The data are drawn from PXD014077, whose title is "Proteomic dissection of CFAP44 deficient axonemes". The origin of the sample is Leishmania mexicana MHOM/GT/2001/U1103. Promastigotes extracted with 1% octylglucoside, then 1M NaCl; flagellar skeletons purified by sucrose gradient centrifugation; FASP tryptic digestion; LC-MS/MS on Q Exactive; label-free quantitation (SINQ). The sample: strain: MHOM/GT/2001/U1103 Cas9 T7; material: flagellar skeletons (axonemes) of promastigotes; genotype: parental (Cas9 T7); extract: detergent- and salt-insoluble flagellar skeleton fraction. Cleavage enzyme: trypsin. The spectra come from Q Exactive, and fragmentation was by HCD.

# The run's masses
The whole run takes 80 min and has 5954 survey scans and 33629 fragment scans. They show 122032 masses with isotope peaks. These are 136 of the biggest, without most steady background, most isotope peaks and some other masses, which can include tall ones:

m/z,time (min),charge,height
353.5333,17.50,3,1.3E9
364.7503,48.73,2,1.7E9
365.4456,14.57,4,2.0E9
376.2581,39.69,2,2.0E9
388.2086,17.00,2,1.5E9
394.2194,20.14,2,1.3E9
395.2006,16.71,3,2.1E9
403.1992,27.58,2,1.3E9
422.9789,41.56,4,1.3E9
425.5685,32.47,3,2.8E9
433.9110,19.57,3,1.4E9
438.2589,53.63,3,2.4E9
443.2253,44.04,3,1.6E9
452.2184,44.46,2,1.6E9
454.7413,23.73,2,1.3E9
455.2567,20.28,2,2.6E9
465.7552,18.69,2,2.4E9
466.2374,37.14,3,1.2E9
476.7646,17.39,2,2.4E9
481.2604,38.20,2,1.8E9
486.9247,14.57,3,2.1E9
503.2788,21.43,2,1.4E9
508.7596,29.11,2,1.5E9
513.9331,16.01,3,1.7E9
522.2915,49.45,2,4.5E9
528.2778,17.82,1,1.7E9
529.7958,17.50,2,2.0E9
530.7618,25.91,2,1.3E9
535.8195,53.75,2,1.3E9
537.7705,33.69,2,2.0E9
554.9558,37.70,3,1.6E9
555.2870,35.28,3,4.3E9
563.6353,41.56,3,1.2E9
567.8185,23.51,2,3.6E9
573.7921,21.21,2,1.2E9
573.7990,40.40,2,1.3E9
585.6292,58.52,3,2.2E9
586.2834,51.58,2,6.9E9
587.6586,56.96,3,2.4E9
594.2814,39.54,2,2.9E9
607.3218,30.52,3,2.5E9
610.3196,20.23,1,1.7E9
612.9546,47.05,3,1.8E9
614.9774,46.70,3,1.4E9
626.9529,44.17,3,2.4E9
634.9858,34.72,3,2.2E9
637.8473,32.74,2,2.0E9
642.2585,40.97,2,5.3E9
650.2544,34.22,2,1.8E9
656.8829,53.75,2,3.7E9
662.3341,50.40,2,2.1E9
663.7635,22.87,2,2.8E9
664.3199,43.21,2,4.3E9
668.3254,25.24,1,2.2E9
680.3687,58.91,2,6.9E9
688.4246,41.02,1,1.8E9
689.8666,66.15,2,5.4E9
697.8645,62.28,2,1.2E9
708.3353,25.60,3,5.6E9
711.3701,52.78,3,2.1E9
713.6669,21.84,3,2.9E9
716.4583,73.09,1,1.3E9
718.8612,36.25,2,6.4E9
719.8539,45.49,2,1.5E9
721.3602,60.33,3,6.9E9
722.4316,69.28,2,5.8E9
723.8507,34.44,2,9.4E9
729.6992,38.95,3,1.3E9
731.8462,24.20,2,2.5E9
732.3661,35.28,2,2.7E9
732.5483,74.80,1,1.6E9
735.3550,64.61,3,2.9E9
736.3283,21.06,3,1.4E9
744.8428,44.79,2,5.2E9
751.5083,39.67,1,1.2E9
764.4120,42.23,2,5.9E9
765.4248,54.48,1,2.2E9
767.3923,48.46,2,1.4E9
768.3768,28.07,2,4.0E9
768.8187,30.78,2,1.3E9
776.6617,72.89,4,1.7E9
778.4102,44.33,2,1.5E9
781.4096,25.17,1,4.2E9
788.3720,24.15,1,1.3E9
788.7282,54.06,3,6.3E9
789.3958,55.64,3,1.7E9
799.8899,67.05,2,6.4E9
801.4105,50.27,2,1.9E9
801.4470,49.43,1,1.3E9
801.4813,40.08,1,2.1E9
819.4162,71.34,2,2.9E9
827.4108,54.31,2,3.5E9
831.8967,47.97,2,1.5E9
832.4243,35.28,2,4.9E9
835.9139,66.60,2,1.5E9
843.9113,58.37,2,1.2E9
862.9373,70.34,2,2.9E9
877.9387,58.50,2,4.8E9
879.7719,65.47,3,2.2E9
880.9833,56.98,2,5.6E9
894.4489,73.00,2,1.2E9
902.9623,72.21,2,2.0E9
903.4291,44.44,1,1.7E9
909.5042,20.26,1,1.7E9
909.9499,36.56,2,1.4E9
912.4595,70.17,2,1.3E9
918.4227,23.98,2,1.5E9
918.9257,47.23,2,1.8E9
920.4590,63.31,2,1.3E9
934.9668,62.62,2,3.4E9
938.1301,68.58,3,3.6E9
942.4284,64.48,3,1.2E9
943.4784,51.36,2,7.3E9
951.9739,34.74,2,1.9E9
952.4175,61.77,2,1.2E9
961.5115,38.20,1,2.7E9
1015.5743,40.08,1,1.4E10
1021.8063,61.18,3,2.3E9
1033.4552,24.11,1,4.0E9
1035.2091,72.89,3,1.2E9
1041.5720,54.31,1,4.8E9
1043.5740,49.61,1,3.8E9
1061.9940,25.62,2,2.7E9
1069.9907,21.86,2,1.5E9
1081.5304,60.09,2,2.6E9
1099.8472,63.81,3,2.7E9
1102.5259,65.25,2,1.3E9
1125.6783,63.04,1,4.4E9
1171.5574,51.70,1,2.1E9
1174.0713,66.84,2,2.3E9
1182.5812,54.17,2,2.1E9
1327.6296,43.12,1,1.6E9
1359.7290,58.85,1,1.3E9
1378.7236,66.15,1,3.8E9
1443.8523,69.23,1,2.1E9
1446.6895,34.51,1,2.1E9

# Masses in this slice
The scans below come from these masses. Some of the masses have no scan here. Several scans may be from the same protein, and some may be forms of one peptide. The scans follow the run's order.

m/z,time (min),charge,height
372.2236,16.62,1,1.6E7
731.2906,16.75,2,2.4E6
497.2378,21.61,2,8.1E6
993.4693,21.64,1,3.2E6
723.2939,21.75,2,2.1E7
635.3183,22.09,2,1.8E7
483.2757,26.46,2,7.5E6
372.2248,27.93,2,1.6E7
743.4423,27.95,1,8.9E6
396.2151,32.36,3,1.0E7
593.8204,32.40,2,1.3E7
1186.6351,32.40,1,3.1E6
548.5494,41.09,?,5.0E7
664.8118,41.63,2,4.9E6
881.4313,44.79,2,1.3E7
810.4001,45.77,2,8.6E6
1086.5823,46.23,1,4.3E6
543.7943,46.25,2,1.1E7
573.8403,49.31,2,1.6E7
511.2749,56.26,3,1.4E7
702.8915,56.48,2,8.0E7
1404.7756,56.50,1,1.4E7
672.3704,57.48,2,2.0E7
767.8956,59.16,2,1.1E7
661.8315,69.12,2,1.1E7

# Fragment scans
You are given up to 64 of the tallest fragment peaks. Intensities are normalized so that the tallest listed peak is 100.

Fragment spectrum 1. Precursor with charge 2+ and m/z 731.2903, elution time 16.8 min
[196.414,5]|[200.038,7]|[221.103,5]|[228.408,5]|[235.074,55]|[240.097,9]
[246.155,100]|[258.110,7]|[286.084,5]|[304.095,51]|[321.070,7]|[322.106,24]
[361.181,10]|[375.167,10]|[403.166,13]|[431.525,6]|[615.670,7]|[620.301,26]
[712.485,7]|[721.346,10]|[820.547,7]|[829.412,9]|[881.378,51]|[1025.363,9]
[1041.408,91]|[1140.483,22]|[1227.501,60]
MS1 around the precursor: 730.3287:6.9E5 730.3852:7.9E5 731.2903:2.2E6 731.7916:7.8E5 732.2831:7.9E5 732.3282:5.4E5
Plausible peptides:
- SM[Oxidation]SVC[Carbamidomethyl]C[Carbamidomethyl]TSTADAR - 0.99
Source protein: Calcium-transporting ATPase (LMXM_04_0010, E9AJY3)
Peaks accounted for: 246.155 (y2) | 361.181 (y3) | 620.301 (y6) | 721.346 (y7) | 881.378 (y8) | 1041.408 (y9) | 1140.483 (y10) | 1227.501 (y11) | 235.074 (b2) | 322.106 (b3) | 258.110 (b3-CH4SO) | 304.095 (b3-H2O) | 403.166 (b4-H2O) | 321.070 (int(C[Carbamidomethyl]C[Carbamidomethyl]))

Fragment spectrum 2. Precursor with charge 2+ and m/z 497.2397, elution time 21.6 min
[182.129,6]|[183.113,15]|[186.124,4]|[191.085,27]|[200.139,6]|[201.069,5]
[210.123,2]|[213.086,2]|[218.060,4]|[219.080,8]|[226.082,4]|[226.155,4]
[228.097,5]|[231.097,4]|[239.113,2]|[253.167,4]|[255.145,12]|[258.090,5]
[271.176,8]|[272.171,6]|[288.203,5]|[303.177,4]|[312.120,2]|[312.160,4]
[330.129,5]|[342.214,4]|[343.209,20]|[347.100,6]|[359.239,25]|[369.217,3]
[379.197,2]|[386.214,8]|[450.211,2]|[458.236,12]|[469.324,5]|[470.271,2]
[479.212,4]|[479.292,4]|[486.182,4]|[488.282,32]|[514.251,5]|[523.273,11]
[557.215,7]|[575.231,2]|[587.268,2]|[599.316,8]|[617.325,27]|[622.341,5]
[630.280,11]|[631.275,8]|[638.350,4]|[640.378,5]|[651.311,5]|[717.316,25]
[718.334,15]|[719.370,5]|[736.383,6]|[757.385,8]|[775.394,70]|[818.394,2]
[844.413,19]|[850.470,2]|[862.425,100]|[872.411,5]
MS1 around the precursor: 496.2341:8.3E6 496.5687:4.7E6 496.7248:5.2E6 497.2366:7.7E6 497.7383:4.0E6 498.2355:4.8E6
Plausible peptides:
- MSGTEEALR - 0.99
Source protein: Calcium-transporting ATPase (LMXM_04_0010, E9AJY3)
Peaks accounted for: 288.203 (y2) | 359.239 (y3) | 488.282 (y4) | 617.325 (y5) | 775.394 (y7) | 862.425 (y8) | 219.080 (b2) | 271.176 (y2-NH3) | 342.214 (y3-NH3) | 470.271 (y4-H2O) | 599.316 (y5-H2O) | 757.385 (y7-H2O) | 379.197 (y7-H2O++) | 844.413 (y8-H2O) | 201.069 (b2-H2O) | 258.090 (b3-H2O) | 191.085 (a2) | 213.086 (int(TE-H2O)) | 231.097 (int(TE)) | 312.120 (int(EEA-H2O)) | 330.129 (int(EEA))
Probably mixed in: AGFSGDDAPR, 2+, precursor 496.73. Ions: 272.171 (y2) | 343.209 (y3) | 458.236 (y4) | 630.280 (y6) | 717.316 (y7)

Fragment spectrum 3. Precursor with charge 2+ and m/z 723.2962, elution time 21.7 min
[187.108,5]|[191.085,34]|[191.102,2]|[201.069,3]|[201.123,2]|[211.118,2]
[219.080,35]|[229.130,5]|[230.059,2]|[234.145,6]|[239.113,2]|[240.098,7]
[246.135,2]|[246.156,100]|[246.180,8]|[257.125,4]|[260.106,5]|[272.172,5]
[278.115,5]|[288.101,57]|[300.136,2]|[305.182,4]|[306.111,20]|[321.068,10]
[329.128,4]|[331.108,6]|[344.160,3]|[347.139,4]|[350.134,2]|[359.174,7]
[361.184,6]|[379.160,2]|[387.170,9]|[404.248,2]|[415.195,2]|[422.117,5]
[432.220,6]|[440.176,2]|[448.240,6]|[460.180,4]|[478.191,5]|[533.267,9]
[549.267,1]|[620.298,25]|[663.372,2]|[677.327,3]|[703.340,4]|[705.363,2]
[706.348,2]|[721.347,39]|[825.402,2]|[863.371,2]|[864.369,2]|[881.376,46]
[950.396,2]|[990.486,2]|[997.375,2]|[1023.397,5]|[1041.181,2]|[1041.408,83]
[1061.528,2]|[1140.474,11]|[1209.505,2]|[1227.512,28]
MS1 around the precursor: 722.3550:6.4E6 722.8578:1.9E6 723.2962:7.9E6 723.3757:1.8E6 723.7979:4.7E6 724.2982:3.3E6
Against scan 1, the neutral mass is about 15.99 Da lighter. The peaks in common include scan 1's y2, y3, y6, y7, y8, y9, y10 and y11. Moved by the same mass: that scan's b2 to 219.080, b3 to 306.111.
Plausible peptides:
- SMSVC[Carbamidomethyl]C[Carbamidomethyl]TSTADAR - 0.99
Source protein: Calcium-transporting ATPase (LMXM_04_0010, E9AJY3)
Peaks accounted for: 246.156 (y2) | 361.184 (y3) | 432.220 (y4) | 533.267 (y5) | 620.298 (y6) | 721.347 (y7) | 881.376 (y8) | 1041.408 (y9) | 1140.474 (y10) | 1227.512 (y11) | 219.080 (b2) | 306.111 (b3) | 229.130 (y2-NH3) | 344.160 (y3-NH3) | 415.195 (y4-NH3) | 703.340 (y7-H2O) | 863.371 (y8-H2O) | 1023.397 (y9-H2O) | 1209.505 (y11-H2O) | 201.069 (b2-H2O) | 288.101 (b3-H2O) | 387.170 (b4-H2O) | 191.085 (a2) | 278.115 (a3) | 187.108 (int(SV)) | 260.106 (int(VC[Carbamidomethyl])) | 321.068 (int(C[Carbamidomethyl]C[Carbamidomethyl])) | 329.128 (int(SVC[Carbamidomethyl]-H2O)) | 347.139 (int(SVC[Carbamidomethyl])) | 422.117 (int(C[Carbamidomethyl]C[Carbamidomethyl]T))

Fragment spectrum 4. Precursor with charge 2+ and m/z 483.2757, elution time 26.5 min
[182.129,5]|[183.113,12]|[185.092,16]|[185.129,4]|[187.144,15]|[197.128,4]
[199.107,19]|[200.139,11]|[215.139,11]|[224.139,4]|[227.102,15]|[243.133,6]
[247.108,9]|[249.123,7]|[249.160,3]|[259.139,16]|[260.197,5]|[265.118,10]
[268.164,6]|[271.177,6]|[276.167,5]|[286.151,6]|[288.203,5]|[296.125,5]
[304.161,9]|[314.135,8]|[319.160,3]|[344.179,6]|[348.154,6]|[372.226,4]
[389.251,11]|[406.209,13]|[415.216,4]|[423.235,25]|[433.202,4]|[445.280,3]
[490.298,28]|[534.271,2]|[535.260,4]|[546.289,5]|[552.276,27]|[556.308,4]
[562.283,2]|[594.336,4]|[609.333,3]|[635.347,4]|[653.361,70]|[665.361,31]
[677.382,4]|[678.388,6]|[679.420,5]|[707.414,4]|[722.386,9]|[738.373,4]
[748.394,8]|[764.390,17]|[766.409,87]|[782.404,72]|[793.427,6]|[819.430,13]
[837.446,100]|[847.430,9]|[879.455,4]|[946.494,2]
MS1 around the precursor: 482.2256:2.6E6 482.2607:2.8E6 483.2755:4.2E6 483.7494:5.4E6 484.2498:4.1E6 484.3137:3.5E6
Plausible peptides:
- KATLEFTR - 0.99
Source protein: Calcium-transporting ATPase (LMXM_04_0010, E9AJY3)
Peaks accounted for: 276.167 (y2) | 423.235 (y3) | 552.276 (y4) | 665.361 (y5) | 766.409 (y6) | 837.446 (y7) | 200.139 (b2) | 259.139 (y2-NH3) | 406.209 (y3-NH3) | 534.271 (y4-H2O) | 748.394 (y6-H2O) | 819.430 (y7-H2O) | 182.129 (b2-H2O) | 183.113 (b2-NH3) | 187.144 (int(TL-CO)) | 197.128 (int(TL-H2O)) | 215.139 (int(TL)) | 243.133 (int(LE)) | 249.123 (int(FT)) | 344.179 (int(TLE)) | 415.216 (int(ATLE))

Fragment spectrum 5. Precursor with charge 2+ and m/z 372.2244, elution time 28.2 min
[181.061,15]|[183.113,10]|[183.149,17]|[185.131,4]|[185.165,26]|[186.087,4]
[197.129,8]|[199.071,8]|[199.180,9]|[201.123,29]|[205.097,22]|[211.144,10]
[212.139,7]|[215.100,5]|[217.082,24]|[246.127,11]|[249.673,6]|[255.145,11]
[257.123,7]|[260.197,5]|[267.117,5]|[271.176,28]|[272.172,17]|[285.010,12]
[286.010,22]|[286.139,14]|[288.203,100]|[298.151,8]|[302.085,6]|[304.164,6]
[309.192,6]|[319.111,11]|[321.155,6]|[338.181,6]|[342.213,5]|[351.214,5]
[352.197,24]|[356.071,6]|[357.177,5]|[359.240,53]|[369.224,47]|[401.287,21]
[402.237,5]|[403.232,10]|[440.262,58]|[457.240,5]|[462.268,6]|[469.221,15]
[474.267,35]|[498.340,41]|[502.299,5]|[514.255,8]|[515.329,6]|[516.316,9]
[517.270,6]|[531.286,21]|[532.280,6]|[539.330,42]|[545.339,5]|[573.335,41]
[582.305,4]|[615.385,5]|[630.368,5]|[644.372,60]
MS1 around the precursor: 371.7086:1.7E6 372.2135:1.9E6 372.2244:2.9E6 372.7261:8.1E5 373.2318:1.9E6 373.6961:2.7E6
Plausible peptides:
- VAVDALR - 0.90
Peaks accounted for: 288.203 (y2) | 359.240 (y3) | 474.267 (y4) | 573.335 (y5) | 644.372 (y6) | 271.176 (y2-NH3) | 342.213 (y3-NH3) | 457.240 (y4-NH3) | 286.139 (int(AVD)) | 357.177 (int(AVDA))

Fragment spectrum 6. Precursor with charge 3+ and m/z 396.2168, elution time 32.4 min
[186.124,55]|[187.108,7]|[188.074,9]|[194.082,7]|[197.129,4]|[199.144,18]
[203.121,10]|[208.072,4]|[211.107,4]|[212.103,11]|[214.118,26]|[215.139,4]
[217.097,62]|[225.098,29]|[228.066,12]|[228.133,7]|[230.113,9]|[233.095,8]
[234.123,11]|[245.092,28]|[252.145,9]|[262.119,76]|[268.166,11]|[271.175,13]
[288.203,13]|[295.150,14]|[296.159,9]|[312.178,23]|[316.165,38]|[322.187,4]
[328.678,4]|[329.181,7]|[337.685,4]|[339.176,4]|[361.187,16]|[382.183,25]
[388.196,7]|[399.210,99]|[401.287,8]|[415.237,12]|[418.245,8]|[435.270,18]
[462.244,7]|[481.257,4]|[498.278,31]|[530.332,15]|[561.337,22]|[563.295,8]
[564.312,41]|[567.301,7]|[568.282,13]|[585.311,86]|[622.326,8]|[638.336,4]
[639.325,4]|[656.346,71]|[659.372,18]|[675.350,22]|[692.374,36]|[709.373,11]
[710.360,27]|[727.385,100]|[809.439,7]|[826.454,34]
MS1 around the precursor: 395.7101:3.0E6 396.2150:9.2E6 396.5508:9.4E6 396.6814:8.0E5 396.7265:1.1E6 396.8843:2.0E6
Plausible peptides:
- FNVVAASVSHR - 0.99
Source protein: Calcium-transporting ATPase (LMXM_04_0010, E9AJY3)
Peaks accounted for: 312.178 (y2) | 399.210 (y3) | 498.278 (y4) | 585.311 (y5) | 656.346 (y6) | 328.678 (y6++) | 727.385 (y7) | 826.454 (y8) | 262.119 (b2) | 361.187 (b3) | 295.150 (y2-NH3) | 382.183 (y3-NH3) | 481.257 (y4-NH3) | 567.301 (y5-H2O) | 568.282 (y5-NH3) | 638.336 (y6-H2O) | 639.325 (y6-NH3) | 709.373 (y7-H2O) | 710.360 (y7-NH3) | 245.092 (b2-NH3) | 234.123 (a2) | 186.124 (int(NV-CO)) | 187.108 (int(SV)) | 199.144 (int(VV)) | 212.103 (int(AAS-H2O)) | 214.118 (int(NV)) | 225.098 (int(SH)) | 230.113 (int(AAS)) | 329.181 (int(VAAS))

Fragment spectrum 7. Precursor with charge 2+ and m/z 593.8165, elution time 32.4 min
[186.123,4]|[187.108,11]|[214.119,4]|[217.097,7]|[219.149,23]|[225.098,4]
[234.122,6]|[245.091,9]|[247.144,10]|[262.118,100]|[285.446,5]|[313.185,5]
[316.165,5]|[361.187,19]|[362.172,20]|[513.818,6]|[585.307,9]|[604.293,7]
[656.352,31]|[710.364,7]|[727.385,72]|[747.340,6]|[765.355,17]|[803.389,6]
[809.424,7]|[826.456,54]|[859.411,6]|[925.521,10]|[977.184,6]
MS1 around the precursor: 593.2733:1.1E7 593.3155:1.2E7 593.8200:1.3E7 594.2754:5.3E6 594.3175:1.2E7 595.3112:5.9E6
Same neutral mass as scan 6, in a different charge state and at about the same time. The peaks in common include that scan's b2, b3, y5, y6, y7 and y8.
Plausible peptides:
- FNVVAASVSHR - 0.90
Source protein: Calcium-transporting ATPase (LMXM_04_0010, E9AJY3)
Peaks accounted for: 585.307 (y5) | 656.352 (y6) | 727.385 (y7) | 826.456 (y8) | 925.521 (y9) | 262.118 (b2) | 361.187 (b3) | 710.364 (y7-NH3) | 809.424 (y8-NH3) | 245.091 (b2-NH3) | 234.122 (a2) | 186.123 (int(NV-CO)) | 187.108 (int(SV)) | 214.119 (int(NV)) | 225.098 (int(SH)) | 313.185 (int(NVV))

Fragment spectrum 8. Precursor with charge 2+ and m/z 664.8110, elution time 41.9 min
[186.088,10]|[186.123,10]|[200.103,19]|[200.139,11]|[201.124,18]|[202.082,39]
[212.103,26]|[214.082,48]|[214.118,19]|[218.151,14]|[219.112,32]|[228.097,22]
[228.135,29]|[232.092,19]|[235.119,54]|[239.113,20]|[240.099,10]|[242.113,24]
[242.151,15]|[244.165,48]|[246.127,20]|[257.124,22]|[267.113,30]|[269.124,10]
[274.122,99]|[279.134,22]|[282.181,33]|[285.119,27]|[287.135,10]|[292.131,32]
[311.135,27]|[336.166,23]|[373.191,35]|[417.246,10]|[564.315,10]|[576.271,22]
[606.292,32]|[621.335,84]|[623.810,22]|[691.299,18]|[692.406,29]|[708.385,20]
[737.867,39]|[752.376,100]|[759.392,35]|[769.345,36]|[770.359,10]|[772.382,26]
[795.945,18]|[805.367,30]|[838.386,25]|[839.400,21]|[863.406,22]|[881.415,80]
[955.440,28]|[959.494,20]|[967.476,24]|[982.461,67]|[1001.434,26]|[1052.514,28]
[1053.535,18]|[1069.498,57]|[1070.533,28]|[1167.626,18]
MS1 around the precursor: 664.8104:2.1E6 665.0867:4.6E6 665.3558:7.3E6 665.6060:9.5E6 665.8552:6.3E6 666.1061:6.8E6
Plausible peptides:
- TGTSTEMGFIER - 0.99
Source protein: Calcium-transporting ATPase (LMXM_04_0010, E9AJY3)
Peaks accounted for: 417.246 (y3) | 564.315 (y4) | 621.335 (y5) | 752.376 (y6) | 881.415 (y7) | 982.461 (y8) | 1069.498 (y9) | 287.135 (y2-NH3) | 863.406 (y7-H2O) | 242.113 (b3-H2O)

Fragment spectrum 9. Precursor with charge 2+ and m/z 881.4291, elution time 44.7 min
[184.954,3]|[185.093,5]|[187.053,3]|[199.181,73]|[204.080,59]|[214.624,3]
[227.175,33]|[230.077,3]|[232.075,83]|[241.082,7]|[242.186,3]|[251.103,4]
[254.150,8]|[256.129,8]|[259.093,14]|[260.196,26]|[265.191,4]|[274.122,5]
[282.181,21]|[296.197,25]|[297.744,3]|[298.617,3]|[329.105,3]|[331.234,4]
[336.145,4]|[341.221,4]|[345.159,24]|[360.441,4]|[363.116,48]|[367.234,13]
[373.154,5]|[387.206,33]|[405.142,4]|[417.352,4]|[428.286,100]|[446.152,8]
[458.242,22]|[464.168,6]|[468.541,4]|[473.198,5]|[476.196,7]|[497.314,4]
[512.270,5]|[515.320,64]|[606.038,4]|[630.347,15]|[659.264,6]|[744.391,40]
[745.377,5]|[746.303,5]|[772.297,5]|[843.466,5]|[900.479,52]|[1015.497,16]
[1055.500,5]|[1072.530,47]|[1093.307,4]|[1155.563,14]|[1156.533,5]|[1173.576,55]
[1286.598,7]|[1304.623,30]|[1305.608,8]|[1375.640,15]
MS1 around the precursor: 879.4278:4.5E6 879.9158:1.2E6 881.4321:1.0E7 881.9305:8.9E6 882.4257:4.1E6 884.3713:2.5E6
Plausible peptides:
- LIC[Carbamidomethyl]AMTGDGVNDSPALK - 0.99
Source protein: Calcium-transporting ATPase (LMXM_04_0010, E9AJY3)
Peaks accounted for: 260.196 (y2) | 331.234 (y3) | 428.286 (y4) | 515.320 (y5) | 630.347 (y6) | 744.391 (y7) | 843.466 (y8) | 900.479 (y9) | 1015.497 (y10) | 1072.530 (y11) | 1173.576 (y12) | 1304.623 (y13) | 1375.640 (y14) | 227.175 (b2) | 387.206 (b3) | 458.242 (b4) | 242.186 (y2-H2O) | 497.314 (y5-H2O) | 1055.500 (y11-NH3) | 1155.563 (y12-H2O) | 1286.598 (y13-H2O) | 199.181 (a2) | 185.093 (int(SP)) | 204.080 (int(C[Carbamidomethyl]A-CO)) | 230.077 (int(ND)) | 232.075 (int(C[Carbamidomethyl]A)) | 256.129 (int(SPA)) | 274.122 (int(IC[Carbamidomethyl])) | 282.181 (int(PAL)) | 345.159 (int(IC[Carbamidomethyl]A)) | 363.116 (int(C[Carbamidomethyl]AM)) | 405.142 (int(MTGD)) | 476.196 (int(IC[Carbamidomethyl]AM))

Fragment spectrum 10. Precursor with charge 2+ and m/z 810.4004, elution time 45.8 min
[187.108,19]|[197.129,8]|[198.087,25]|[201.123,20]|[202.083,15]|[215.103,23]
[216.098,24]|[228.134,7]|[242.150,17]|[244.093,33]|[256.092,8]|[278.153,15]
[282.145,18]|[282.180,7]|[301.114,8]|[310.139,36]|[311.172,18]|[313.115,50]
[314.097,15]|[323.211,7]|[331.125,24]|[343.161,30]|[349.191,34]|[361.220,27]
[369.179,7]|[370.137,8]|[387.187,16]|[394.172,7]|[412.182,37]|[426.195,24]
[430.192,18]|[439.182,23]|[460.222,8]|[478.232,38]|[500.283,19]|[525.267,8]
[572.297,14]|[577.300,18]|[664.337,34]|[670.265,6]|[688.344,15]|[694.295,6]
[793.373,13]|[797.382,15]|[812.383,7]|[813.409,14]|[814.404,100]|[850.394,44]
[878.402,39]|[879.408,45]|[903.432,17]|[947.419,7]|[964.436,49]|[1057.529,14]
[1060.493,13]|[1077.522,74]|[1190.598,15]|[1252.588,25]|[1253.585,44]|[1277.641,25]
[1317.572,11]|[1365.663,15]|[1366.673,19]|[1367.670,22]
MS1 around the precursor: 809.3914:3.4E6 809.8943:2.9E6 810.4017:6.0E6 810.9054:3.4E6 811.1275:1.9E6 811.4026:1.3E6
Plausible peptides:
- VDQSILNGESVEAMK - 0.99
Source protein: Calcium-transporting ATPase (LMXM_04_0010, E9AJY3)
Peaks accounted for: 278.153 (y2) | 349.191 (y3) | 478.232 (y4) | 577.300 (y5) | 664.337 (y6) | 793.373 (y7) | 850.394 (y8) | 964.436 (y9) | 1077.522 (y10) | 1190.598 (y11) | 1277.641 (y12) | 215.103 (b2) | 343.161 (b3) | 430.192 (b4) | 460.222 (y4-H2O) | 947.419 (y9-NH3) | 1060.493 (y10-NH3) | 412.182 (b4-H2O) | 525.267 (b5-H2O) | 1253.585 (b12-H2O) | 187.108 (a2) | 301.114 (int(NGE)) | 313.115 (int(DQS-H2O)) | 331.125 (int(DQS)) | 387.187 (int(SVEA))

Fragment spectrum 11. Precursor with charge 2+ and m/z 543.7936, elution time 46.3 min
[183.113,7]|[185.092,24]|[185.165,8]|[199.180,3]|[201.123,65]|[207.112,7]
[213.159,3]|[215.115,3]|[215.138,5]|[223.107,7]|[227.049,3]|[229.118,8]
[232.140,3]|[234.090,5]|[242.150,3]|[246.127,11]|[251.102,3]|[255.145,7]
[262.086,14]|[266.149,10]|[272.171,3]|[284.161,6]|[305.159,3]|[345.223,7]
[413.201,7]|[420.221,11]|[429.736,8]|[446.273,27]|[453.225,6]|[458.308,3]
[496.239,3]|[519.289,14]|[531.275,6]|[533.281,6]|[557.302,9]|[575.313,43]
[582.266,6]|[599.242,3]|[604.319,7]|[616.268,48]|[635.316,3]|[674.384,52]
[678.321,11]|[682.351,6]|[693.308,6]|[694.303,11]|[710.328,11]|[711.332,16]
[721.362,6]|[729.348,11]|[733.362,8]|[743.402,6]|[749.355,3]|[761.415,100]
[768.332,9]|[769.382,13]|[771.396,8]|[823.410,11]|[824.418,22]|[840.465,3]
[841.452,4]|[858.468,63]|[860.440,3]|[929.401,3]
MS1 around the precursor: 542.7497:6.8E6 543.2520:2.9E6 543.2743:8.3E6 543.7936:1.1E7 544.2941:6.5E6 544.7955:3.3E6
Plausible peptides:
- DLPSVETLGR - 0.99
Source protein: Calcium-transporting ATPase (LMXM_04_0010, E9AJY3)
Peaks accounted for: 232.140 (y2) | 345.223 (y3) | 446.273 (y4) | 575.313 (y5) | 674.384 (y6) | 761.415 (y7) | 858.468 (y8) | 429.736 (y8++) | 229.118 (b2) | 413.201 (b4) | 215.115 (y2-NH3) | 557.302 (y5-H2O) | 743.402 (y7-H2O) | 840.465 (y8-H2O) | 201.123 (a2) | 185.092 (int(PS)) | 215.138 (int(TL)) | 266.149 (int(PSV-H2O)) | 284.161 (int(PSV))
Probably mixed in: RYGATEAFEAFNPR, 3+, precursor 543.60. Ions: 272.171 (y2) | 533.281 (y4) | 604.319 (y5) | 678.321 (b6) | 733.362 (y6) | 749.355 (b7)

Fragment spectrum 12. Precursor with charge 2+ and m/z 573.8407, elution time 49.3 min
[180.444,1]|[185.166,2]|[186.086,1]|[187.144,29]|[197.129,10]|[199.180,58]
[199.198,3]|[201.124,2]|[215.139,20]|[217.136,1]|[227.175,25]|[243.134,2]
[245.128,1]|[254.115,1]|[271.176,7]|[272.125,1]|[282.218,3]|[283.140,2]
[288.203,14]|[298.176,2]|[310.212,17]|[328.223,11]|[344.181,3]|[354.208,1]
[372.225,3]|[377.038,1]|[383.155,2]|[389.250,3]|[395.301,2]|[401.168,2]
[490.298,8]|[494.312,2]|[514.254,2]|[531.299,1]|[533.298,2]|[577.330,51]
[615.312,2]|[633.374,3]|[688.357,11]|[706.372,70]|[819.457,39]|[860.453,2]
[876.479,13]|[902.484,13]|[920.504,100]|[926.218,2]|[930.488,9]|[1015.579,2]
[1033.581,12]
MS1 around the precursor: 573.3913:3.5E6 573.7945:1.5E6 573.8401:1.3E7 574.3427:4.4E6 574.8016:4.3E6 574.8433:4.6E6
Plausible peptides:
- LLTLESTTLR - 0.99
Source protein: Calcium-transporting ATPase (LMXM_04_0010, E9AJY3)
Peaks accounted for: 288.203 (y2) | 389.250 (y3) | 490.298 (y4) | 577.330 (y5) | 706.372 (y6) | 819.457 (y7) | 920.504 (y8) | 1033.581 (y9) | 227.175 (b2) | 328.223 (b3) | 271.176 (y2-NH3) | 372.225 (y3-NH3) | 688.357 (y6-H2O) | 1015.579 (y9-H2O) | 310.212 (b3-H2O) | 199.180 (a2) | 187.144 (int(LT-CO)) | 197.129 (int(LT-H2O)) | 215.139 (int(LT)) | 243.134 (int(LE)) | 344.181 (int(TLE))

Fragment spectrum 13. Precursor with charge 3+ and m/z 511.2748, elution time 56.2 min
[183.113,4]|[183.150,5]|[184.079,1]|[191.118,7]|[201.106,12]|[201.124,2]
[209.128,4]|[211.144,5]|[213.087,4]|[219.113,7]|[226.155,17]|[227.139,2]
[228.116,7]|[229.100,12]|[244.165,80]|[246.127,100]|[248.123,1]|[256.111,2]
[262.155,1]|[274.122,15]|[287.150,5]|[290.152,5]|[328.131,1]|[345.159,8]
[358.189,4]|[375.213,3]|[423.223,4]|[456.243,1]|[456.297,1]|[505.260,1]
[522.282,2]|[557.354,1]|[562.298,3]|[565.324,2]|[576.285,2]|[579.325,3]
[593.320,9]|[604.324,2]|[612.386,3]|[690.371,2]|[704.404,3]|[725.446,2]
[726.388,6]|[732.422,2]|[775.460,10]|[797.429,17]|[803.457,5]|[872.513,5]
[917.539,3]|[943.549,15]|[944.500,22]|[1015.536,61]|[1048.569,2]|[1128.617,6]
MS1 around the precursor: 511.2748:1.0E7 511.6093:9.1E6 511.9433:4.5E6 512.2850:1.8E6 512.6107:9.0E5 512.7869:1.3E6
Plausible peptides:
- C[Carbamidomethyl]IAFAFRPIPDPK - 0.60
- anything else - 0.40
Source protein: Calcium-transporting ATPase (LMXM_04_0010, E9AJY3), if the peptide is right
Peaks accounted for: 244.165 (y2) | 456.243 (y4) | 274.122 (b2) | 345.159 (b3) | 226.155 (y2-H2O) | 227.139 (y2-NH3) | 256.111 (b2-H2O) | 246.127 (a2) | 183.150 (int(PI-CO)) | 191.118 (int(AF-CO)) | 211.144 (int(PI)) | 213.087 (int(PD)) | 219.113 (int(AF)) | 290.152 (int(AFA)) | 375.213 (int(AFR)) | 423.223 (int(PIPD)) | 522.282 (int(FAFR))

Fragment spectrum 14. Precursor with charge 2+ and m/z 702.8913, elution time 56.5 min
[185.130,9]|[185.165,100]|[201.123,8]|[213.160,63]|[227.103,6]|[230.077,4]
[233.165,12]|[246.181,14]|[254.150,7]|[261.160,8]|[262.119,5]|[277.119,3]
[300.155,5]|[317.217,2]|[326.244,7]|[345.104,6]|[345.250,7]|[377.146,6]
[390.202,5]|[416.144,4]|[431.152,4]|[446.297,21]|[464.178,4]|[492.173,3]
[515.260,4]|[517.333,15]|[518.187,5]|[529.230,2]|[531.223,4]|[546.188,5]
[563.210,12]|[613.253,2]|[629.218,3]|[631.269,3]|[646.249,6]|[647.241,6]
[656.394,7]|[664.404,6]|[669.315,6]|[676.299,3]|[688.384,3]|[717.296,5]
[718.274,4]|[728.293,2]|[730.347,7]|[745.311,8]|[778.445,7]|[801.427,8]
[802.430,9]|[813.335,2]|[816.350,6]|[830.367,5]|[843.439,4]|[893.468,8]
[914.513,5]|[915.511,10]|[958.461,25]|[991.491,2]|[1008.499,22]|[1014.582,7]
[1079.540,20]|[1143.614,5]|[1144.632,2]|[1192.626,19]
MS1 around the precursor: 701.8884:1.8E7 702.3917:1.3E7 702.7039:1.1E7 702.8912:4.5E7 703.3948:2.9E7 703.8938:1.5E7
Plausible peptides:
- LVLADDNFATVVK - 0.99
Source protein: Calcium-transporting ATPase (LMXM_04_0010, E9AJY3)
Peaks accounted for: 246.181 (y2) | 345.250 (y3) | 446.297 (y4) | 517.333 (y5) | 664.404 (y6) | 778.445 (y7) | 893.468 (y8) | 1008.499 (y9) | 1079.540 (y10) | 1192.626 (y11) | 213.160 (b2) | 326.244 (b3) | 185.165 (a2) | 185.130 (int(LA)) | 201.123 (int(TV)) | 230.077 (int(DN)) | 262.119 (int(NF)) | 300.155 (int(LAD)) | 345.104 (int(DDN)) | 377.146 (int(DNF)) | 416.144 (int(ADDN)) | 492.173 (int(DDNF))

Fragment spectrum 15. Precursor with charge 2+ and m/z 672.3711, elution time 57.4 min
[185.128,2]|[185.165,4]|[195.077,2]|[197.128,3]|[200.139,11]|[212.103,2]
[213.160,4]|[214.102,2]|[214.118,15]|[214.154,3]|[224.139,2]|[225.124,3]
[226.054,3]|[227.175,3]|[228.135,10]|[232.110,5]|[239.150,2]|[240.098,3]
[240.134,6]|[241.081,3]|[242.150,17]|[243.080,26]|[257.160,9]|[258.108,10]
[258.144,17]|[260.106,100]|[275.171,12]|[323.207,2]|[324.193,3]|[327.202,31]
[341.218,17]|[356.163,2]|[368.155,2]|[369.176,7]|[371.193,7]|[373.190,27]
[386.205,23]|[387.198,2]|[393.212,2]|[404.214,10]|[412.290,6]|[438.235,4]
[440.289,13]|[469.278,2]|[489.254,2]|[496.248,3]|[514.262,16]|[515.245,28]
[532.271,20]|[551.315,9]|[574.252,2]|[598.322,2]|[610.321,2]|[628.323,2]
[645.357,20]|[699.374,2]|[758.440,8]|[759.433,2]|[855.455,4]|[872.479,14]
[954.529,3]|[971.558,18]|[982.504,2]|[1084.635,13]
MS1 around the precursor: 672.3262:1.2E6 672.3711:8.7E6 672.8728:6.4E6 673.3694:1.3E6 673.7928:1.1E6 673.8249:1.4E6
Plausible peptides:
- MQLVNLLQEQK - 0.99
Source protein: Calcium-transporting ATPase (LMXM_04_0010, E9AJY3)
Peaks accounted for: 275.171 (y2) | 404.214 (y3) | 532.271 (y4) | 645.357 (y5) | 758.440 (y6) | 872.479 (y7) | 971.558 (y8) | 1084.635 (y9) | 260.106 (b2) | 373.190 (b3) | 257.160 (y2-H2O) | 258.144 (y2-NH3) | 386.205 (y3-H2O) | 514.262 (y4-H2O) | 515.245 (y4-NH3) | 628.323 (y5-NH3) | 855.455 (y7-NH3) | 954.529 (y8-NH3) | 243.080 (b2-NH3) | 356.163 (b3-NH3) | 232.110 (a2) | 185.165 (int(LV-CO)) | 200.139 (int(NL-CO)) | 213.160 (int(LV)) | 214.118 (int(VN)) | 214.154 (int(QL-CO)) | 227.175 (int(LL)) | 228.135 (int(NL)) | 240.098 (int(QE-H2O)) | 242.150 (int(QL)) | 258.108 (int(QE)) | 327.202 (int(LVN)) | 341.218 (int(QLV)) | 371.193 (int(LQE)) | 440.289 (int(LVNL)) | 469.278 (int(NLLQ))

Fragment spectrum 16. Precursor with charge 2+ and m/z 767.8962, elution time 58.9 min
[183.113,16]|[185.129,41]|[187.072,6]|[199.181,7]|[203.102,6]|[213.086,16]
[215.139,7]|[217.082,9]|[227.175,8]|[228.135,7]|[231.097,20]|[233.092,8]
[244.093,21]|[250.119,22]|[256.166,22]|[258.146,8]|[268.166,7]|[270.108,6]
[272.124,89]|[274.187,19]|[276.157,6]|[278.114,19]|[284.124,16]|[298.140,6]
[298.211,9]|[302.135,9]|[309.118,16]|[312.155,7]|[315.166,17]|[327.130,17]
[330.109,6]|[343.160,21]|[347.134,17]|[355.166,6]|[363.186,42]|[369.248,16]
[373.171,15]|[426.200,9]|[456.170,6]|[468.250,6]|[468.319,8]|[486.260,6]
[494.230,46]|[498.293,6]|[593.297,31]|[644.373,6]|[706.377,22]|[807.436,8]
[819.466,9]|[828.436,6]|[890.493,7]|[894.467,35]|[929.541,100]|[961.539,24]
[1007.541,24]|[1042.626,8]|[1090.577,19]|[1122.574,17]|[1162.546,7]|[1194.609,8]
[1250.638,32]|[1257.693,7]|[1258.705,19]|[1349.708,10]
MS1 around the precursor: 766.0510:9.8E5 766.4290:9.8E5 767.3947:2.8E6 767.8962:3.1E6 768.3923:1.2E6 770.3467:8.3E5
Plausible peptides:
- VGDATEAALLVMSEK selected as M+1 - 0.99
Source protein: Calcium-transporting ATPase (LMXM_04_0010, E9AJY3)
Peaks accounted for: 276.157 (y2) | 363.186 (y3) | 494.230 (y4) | 593.297 (y5) | 706.377 (y6) | 819.466 (y7) | 890.493 (y8) | 961.539 (y9) | 1090.577 (y10) | 272.124 (b3) | 343.160 (b4) | 258.146 (y2-H2O) | 426.200 (b5-H2O) | 315.166 (a4) | 244.093 (int(GDA)) | 256.166 (int(AAL)) | 284.124 (int(ATE-H2O)) | 298.211 (int(ALL)) | 302.135 (int(ATE)) | 369.248 (int(AALL)) | 373.171 (int(ATEA))

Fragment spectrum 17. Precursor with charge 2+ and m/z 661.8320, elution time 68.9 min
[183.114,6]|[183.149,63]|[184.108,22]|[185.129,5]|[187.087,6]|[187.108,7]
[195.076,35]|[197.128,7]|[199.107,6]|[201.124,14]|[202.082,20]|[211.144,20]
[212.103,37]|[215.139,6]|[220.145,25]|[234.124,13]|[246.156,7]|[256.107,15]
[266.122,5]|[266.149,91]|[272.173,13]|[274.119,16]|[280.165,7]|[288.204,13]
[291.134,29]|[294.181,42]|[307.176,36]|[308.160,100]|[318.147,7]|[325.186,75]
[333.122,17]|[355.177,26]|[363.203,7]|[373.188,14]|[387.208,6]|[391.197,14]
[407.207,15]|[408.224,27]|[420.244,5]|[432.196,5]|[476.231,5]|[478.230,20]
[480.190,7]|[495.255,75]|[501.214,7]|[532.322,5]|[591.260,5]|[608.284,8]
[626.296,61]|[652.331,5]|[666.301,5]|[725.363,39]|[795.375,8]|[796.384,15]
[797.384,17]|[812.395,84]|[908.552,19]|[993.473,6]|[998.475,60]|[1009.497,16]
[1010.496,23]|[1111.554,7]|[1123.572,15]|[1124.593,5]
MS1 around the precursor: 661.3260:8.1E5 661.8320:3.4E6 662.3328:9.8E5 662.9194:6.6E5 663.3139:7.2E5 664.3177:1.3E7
Plausible peptides:
- NPIWSVMSNFK - 0.99
Source protein: Uncharacterized protein (LMXM_12_0710, E9ANZ8)
Peaks accounted for: 294.181 (y2) | 408.224 (y3) | 495.255 (y4) | 626.296 (y5) | 725.363 (y6) | 812.395 (y7) | 998.475 (y8) | 1111.554 (y9) | 212.103 (b2) | 325.186 (b3) | 391.197 (y3-NH3) | 478.230 (y4-NH3) | 608.284 (y5-H2O) | 795.375 (y7-NH3) | 195.076 (b2-NH3) | 307.176 (b3-H2O) | 308.160 (b3-NH3) | 184.108 (a2) | 183.149 (int(PI-CO)) | 187.108 (int(SV)) | 202.082 (int(SN)) | 211.144 (int(PI)) | 256.107 (int(WS-H2O)) | 274.119 (int(WS)) | 318.147 (int(SVM)) | 333.122 (int(MSN)) | 355.177 (int(WSV-H2O)) | 373.188 (int(WSV)) | 480.190 (int(MSNF))

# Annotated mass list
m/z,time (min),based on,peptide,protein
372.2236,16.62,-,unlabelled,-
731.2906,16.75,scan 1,SM[Oxidation]SVC[Carbamidomethyl]C[Carbamidomethyl]TSTADAR,Calcium-transporting ATPase (E9AJY3)
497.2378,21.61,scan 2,MSGTEEALR,Calcium-transporting ATPase (E9AJY3)
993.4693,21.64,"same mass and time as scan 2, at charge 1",MSGTEEALR,Calcium-transporting ATPase (E9AJY3)
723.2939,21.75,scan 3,SMSVC[Carbamidomethyl]C[Carbamidomethyl]TSTADAR,Calcium-transporting ATPase (E9AJY3)
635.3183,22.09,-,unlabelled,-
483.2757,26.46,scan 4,KATLEFTR,Calcium-transporting ATPase (E9AJY3)
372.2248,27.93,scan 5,VAVDALR,-
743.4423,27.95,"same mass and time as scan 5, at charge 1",VAVDALR,-
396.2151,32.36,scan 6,FNVVAASVSHR,Calcium-transporting ATPase (E9AJY3)
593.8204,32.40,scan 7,FNVVAASVSHR,Calcium-transporting ATPase (E9AJY3)
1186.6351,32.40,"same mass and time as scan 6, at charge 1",FNVVAASVSHR,Calcium-transporting ATPase (E9AJY3)
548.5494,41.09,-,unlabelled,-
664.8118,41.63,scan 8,TGTSTEMGFIER,Calcium-transporting ATPase (E9AJY3)
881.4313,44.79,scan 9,LIC[Carbamidomethyl]AMTGDGVNDSPALK,Calcium-transporting ATPase (E9AJY3)
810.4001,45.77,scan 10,VDQSILNGESVEAMK,Calcium-transporting ATPase (E9AJY3)
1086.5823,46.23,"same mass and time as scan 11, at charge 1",DLPSVETLGR,Calcium-transporting ATPase (E9AJY3)
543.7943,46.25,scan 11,DLPSVETLGR,Calcium-transporting ATPase (E9AJY3)
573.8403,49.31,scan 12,LLTLESTTLR,Calcium-transporting ATPase (E9AJY3)
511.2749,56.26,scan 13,C[Carbamidomethyl]IAFAFRPIPDPK (uncertain),"Calcium-transporting ATPase (E9AJY3), if the peptide is right"
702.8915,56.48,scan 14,LVLADDNFATVVK,Calcium-transporting ATPase (E9AJY3)
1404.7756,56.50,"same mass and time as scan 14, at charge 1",LVLADDNFATVVK,Calcium-transporting ATPase (E9AJY3)
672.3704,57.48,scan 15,MQLVNLLQEQK,Calcium-transporting ATPase (E9AJY3)
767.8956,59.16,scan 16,VGDATEAALLVMSEK selected as M+1,Calcium-transporting ATPase (E9AJY3)
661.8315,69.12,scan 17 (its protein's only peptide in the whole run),NPIWSVMSNFK,Uncharacterized protein (E9ANZ8) (rests on one peptide)

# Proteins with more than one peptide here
- Scans 1, 2, 3, 4, 6, 7, 8, 9, 10, 11, 12, 14, 15 and 16: 12 peptides of Calcium-transporting ATPase (LMXM_04_0010, E9AJY3). These scans cover residues 154-178, 213-224, 329-338, 379-389, 430-444, 475-482, 486-498, 543-551, 674-701 and 722-734 of its 1013 residues. Scan 13 may belong here too.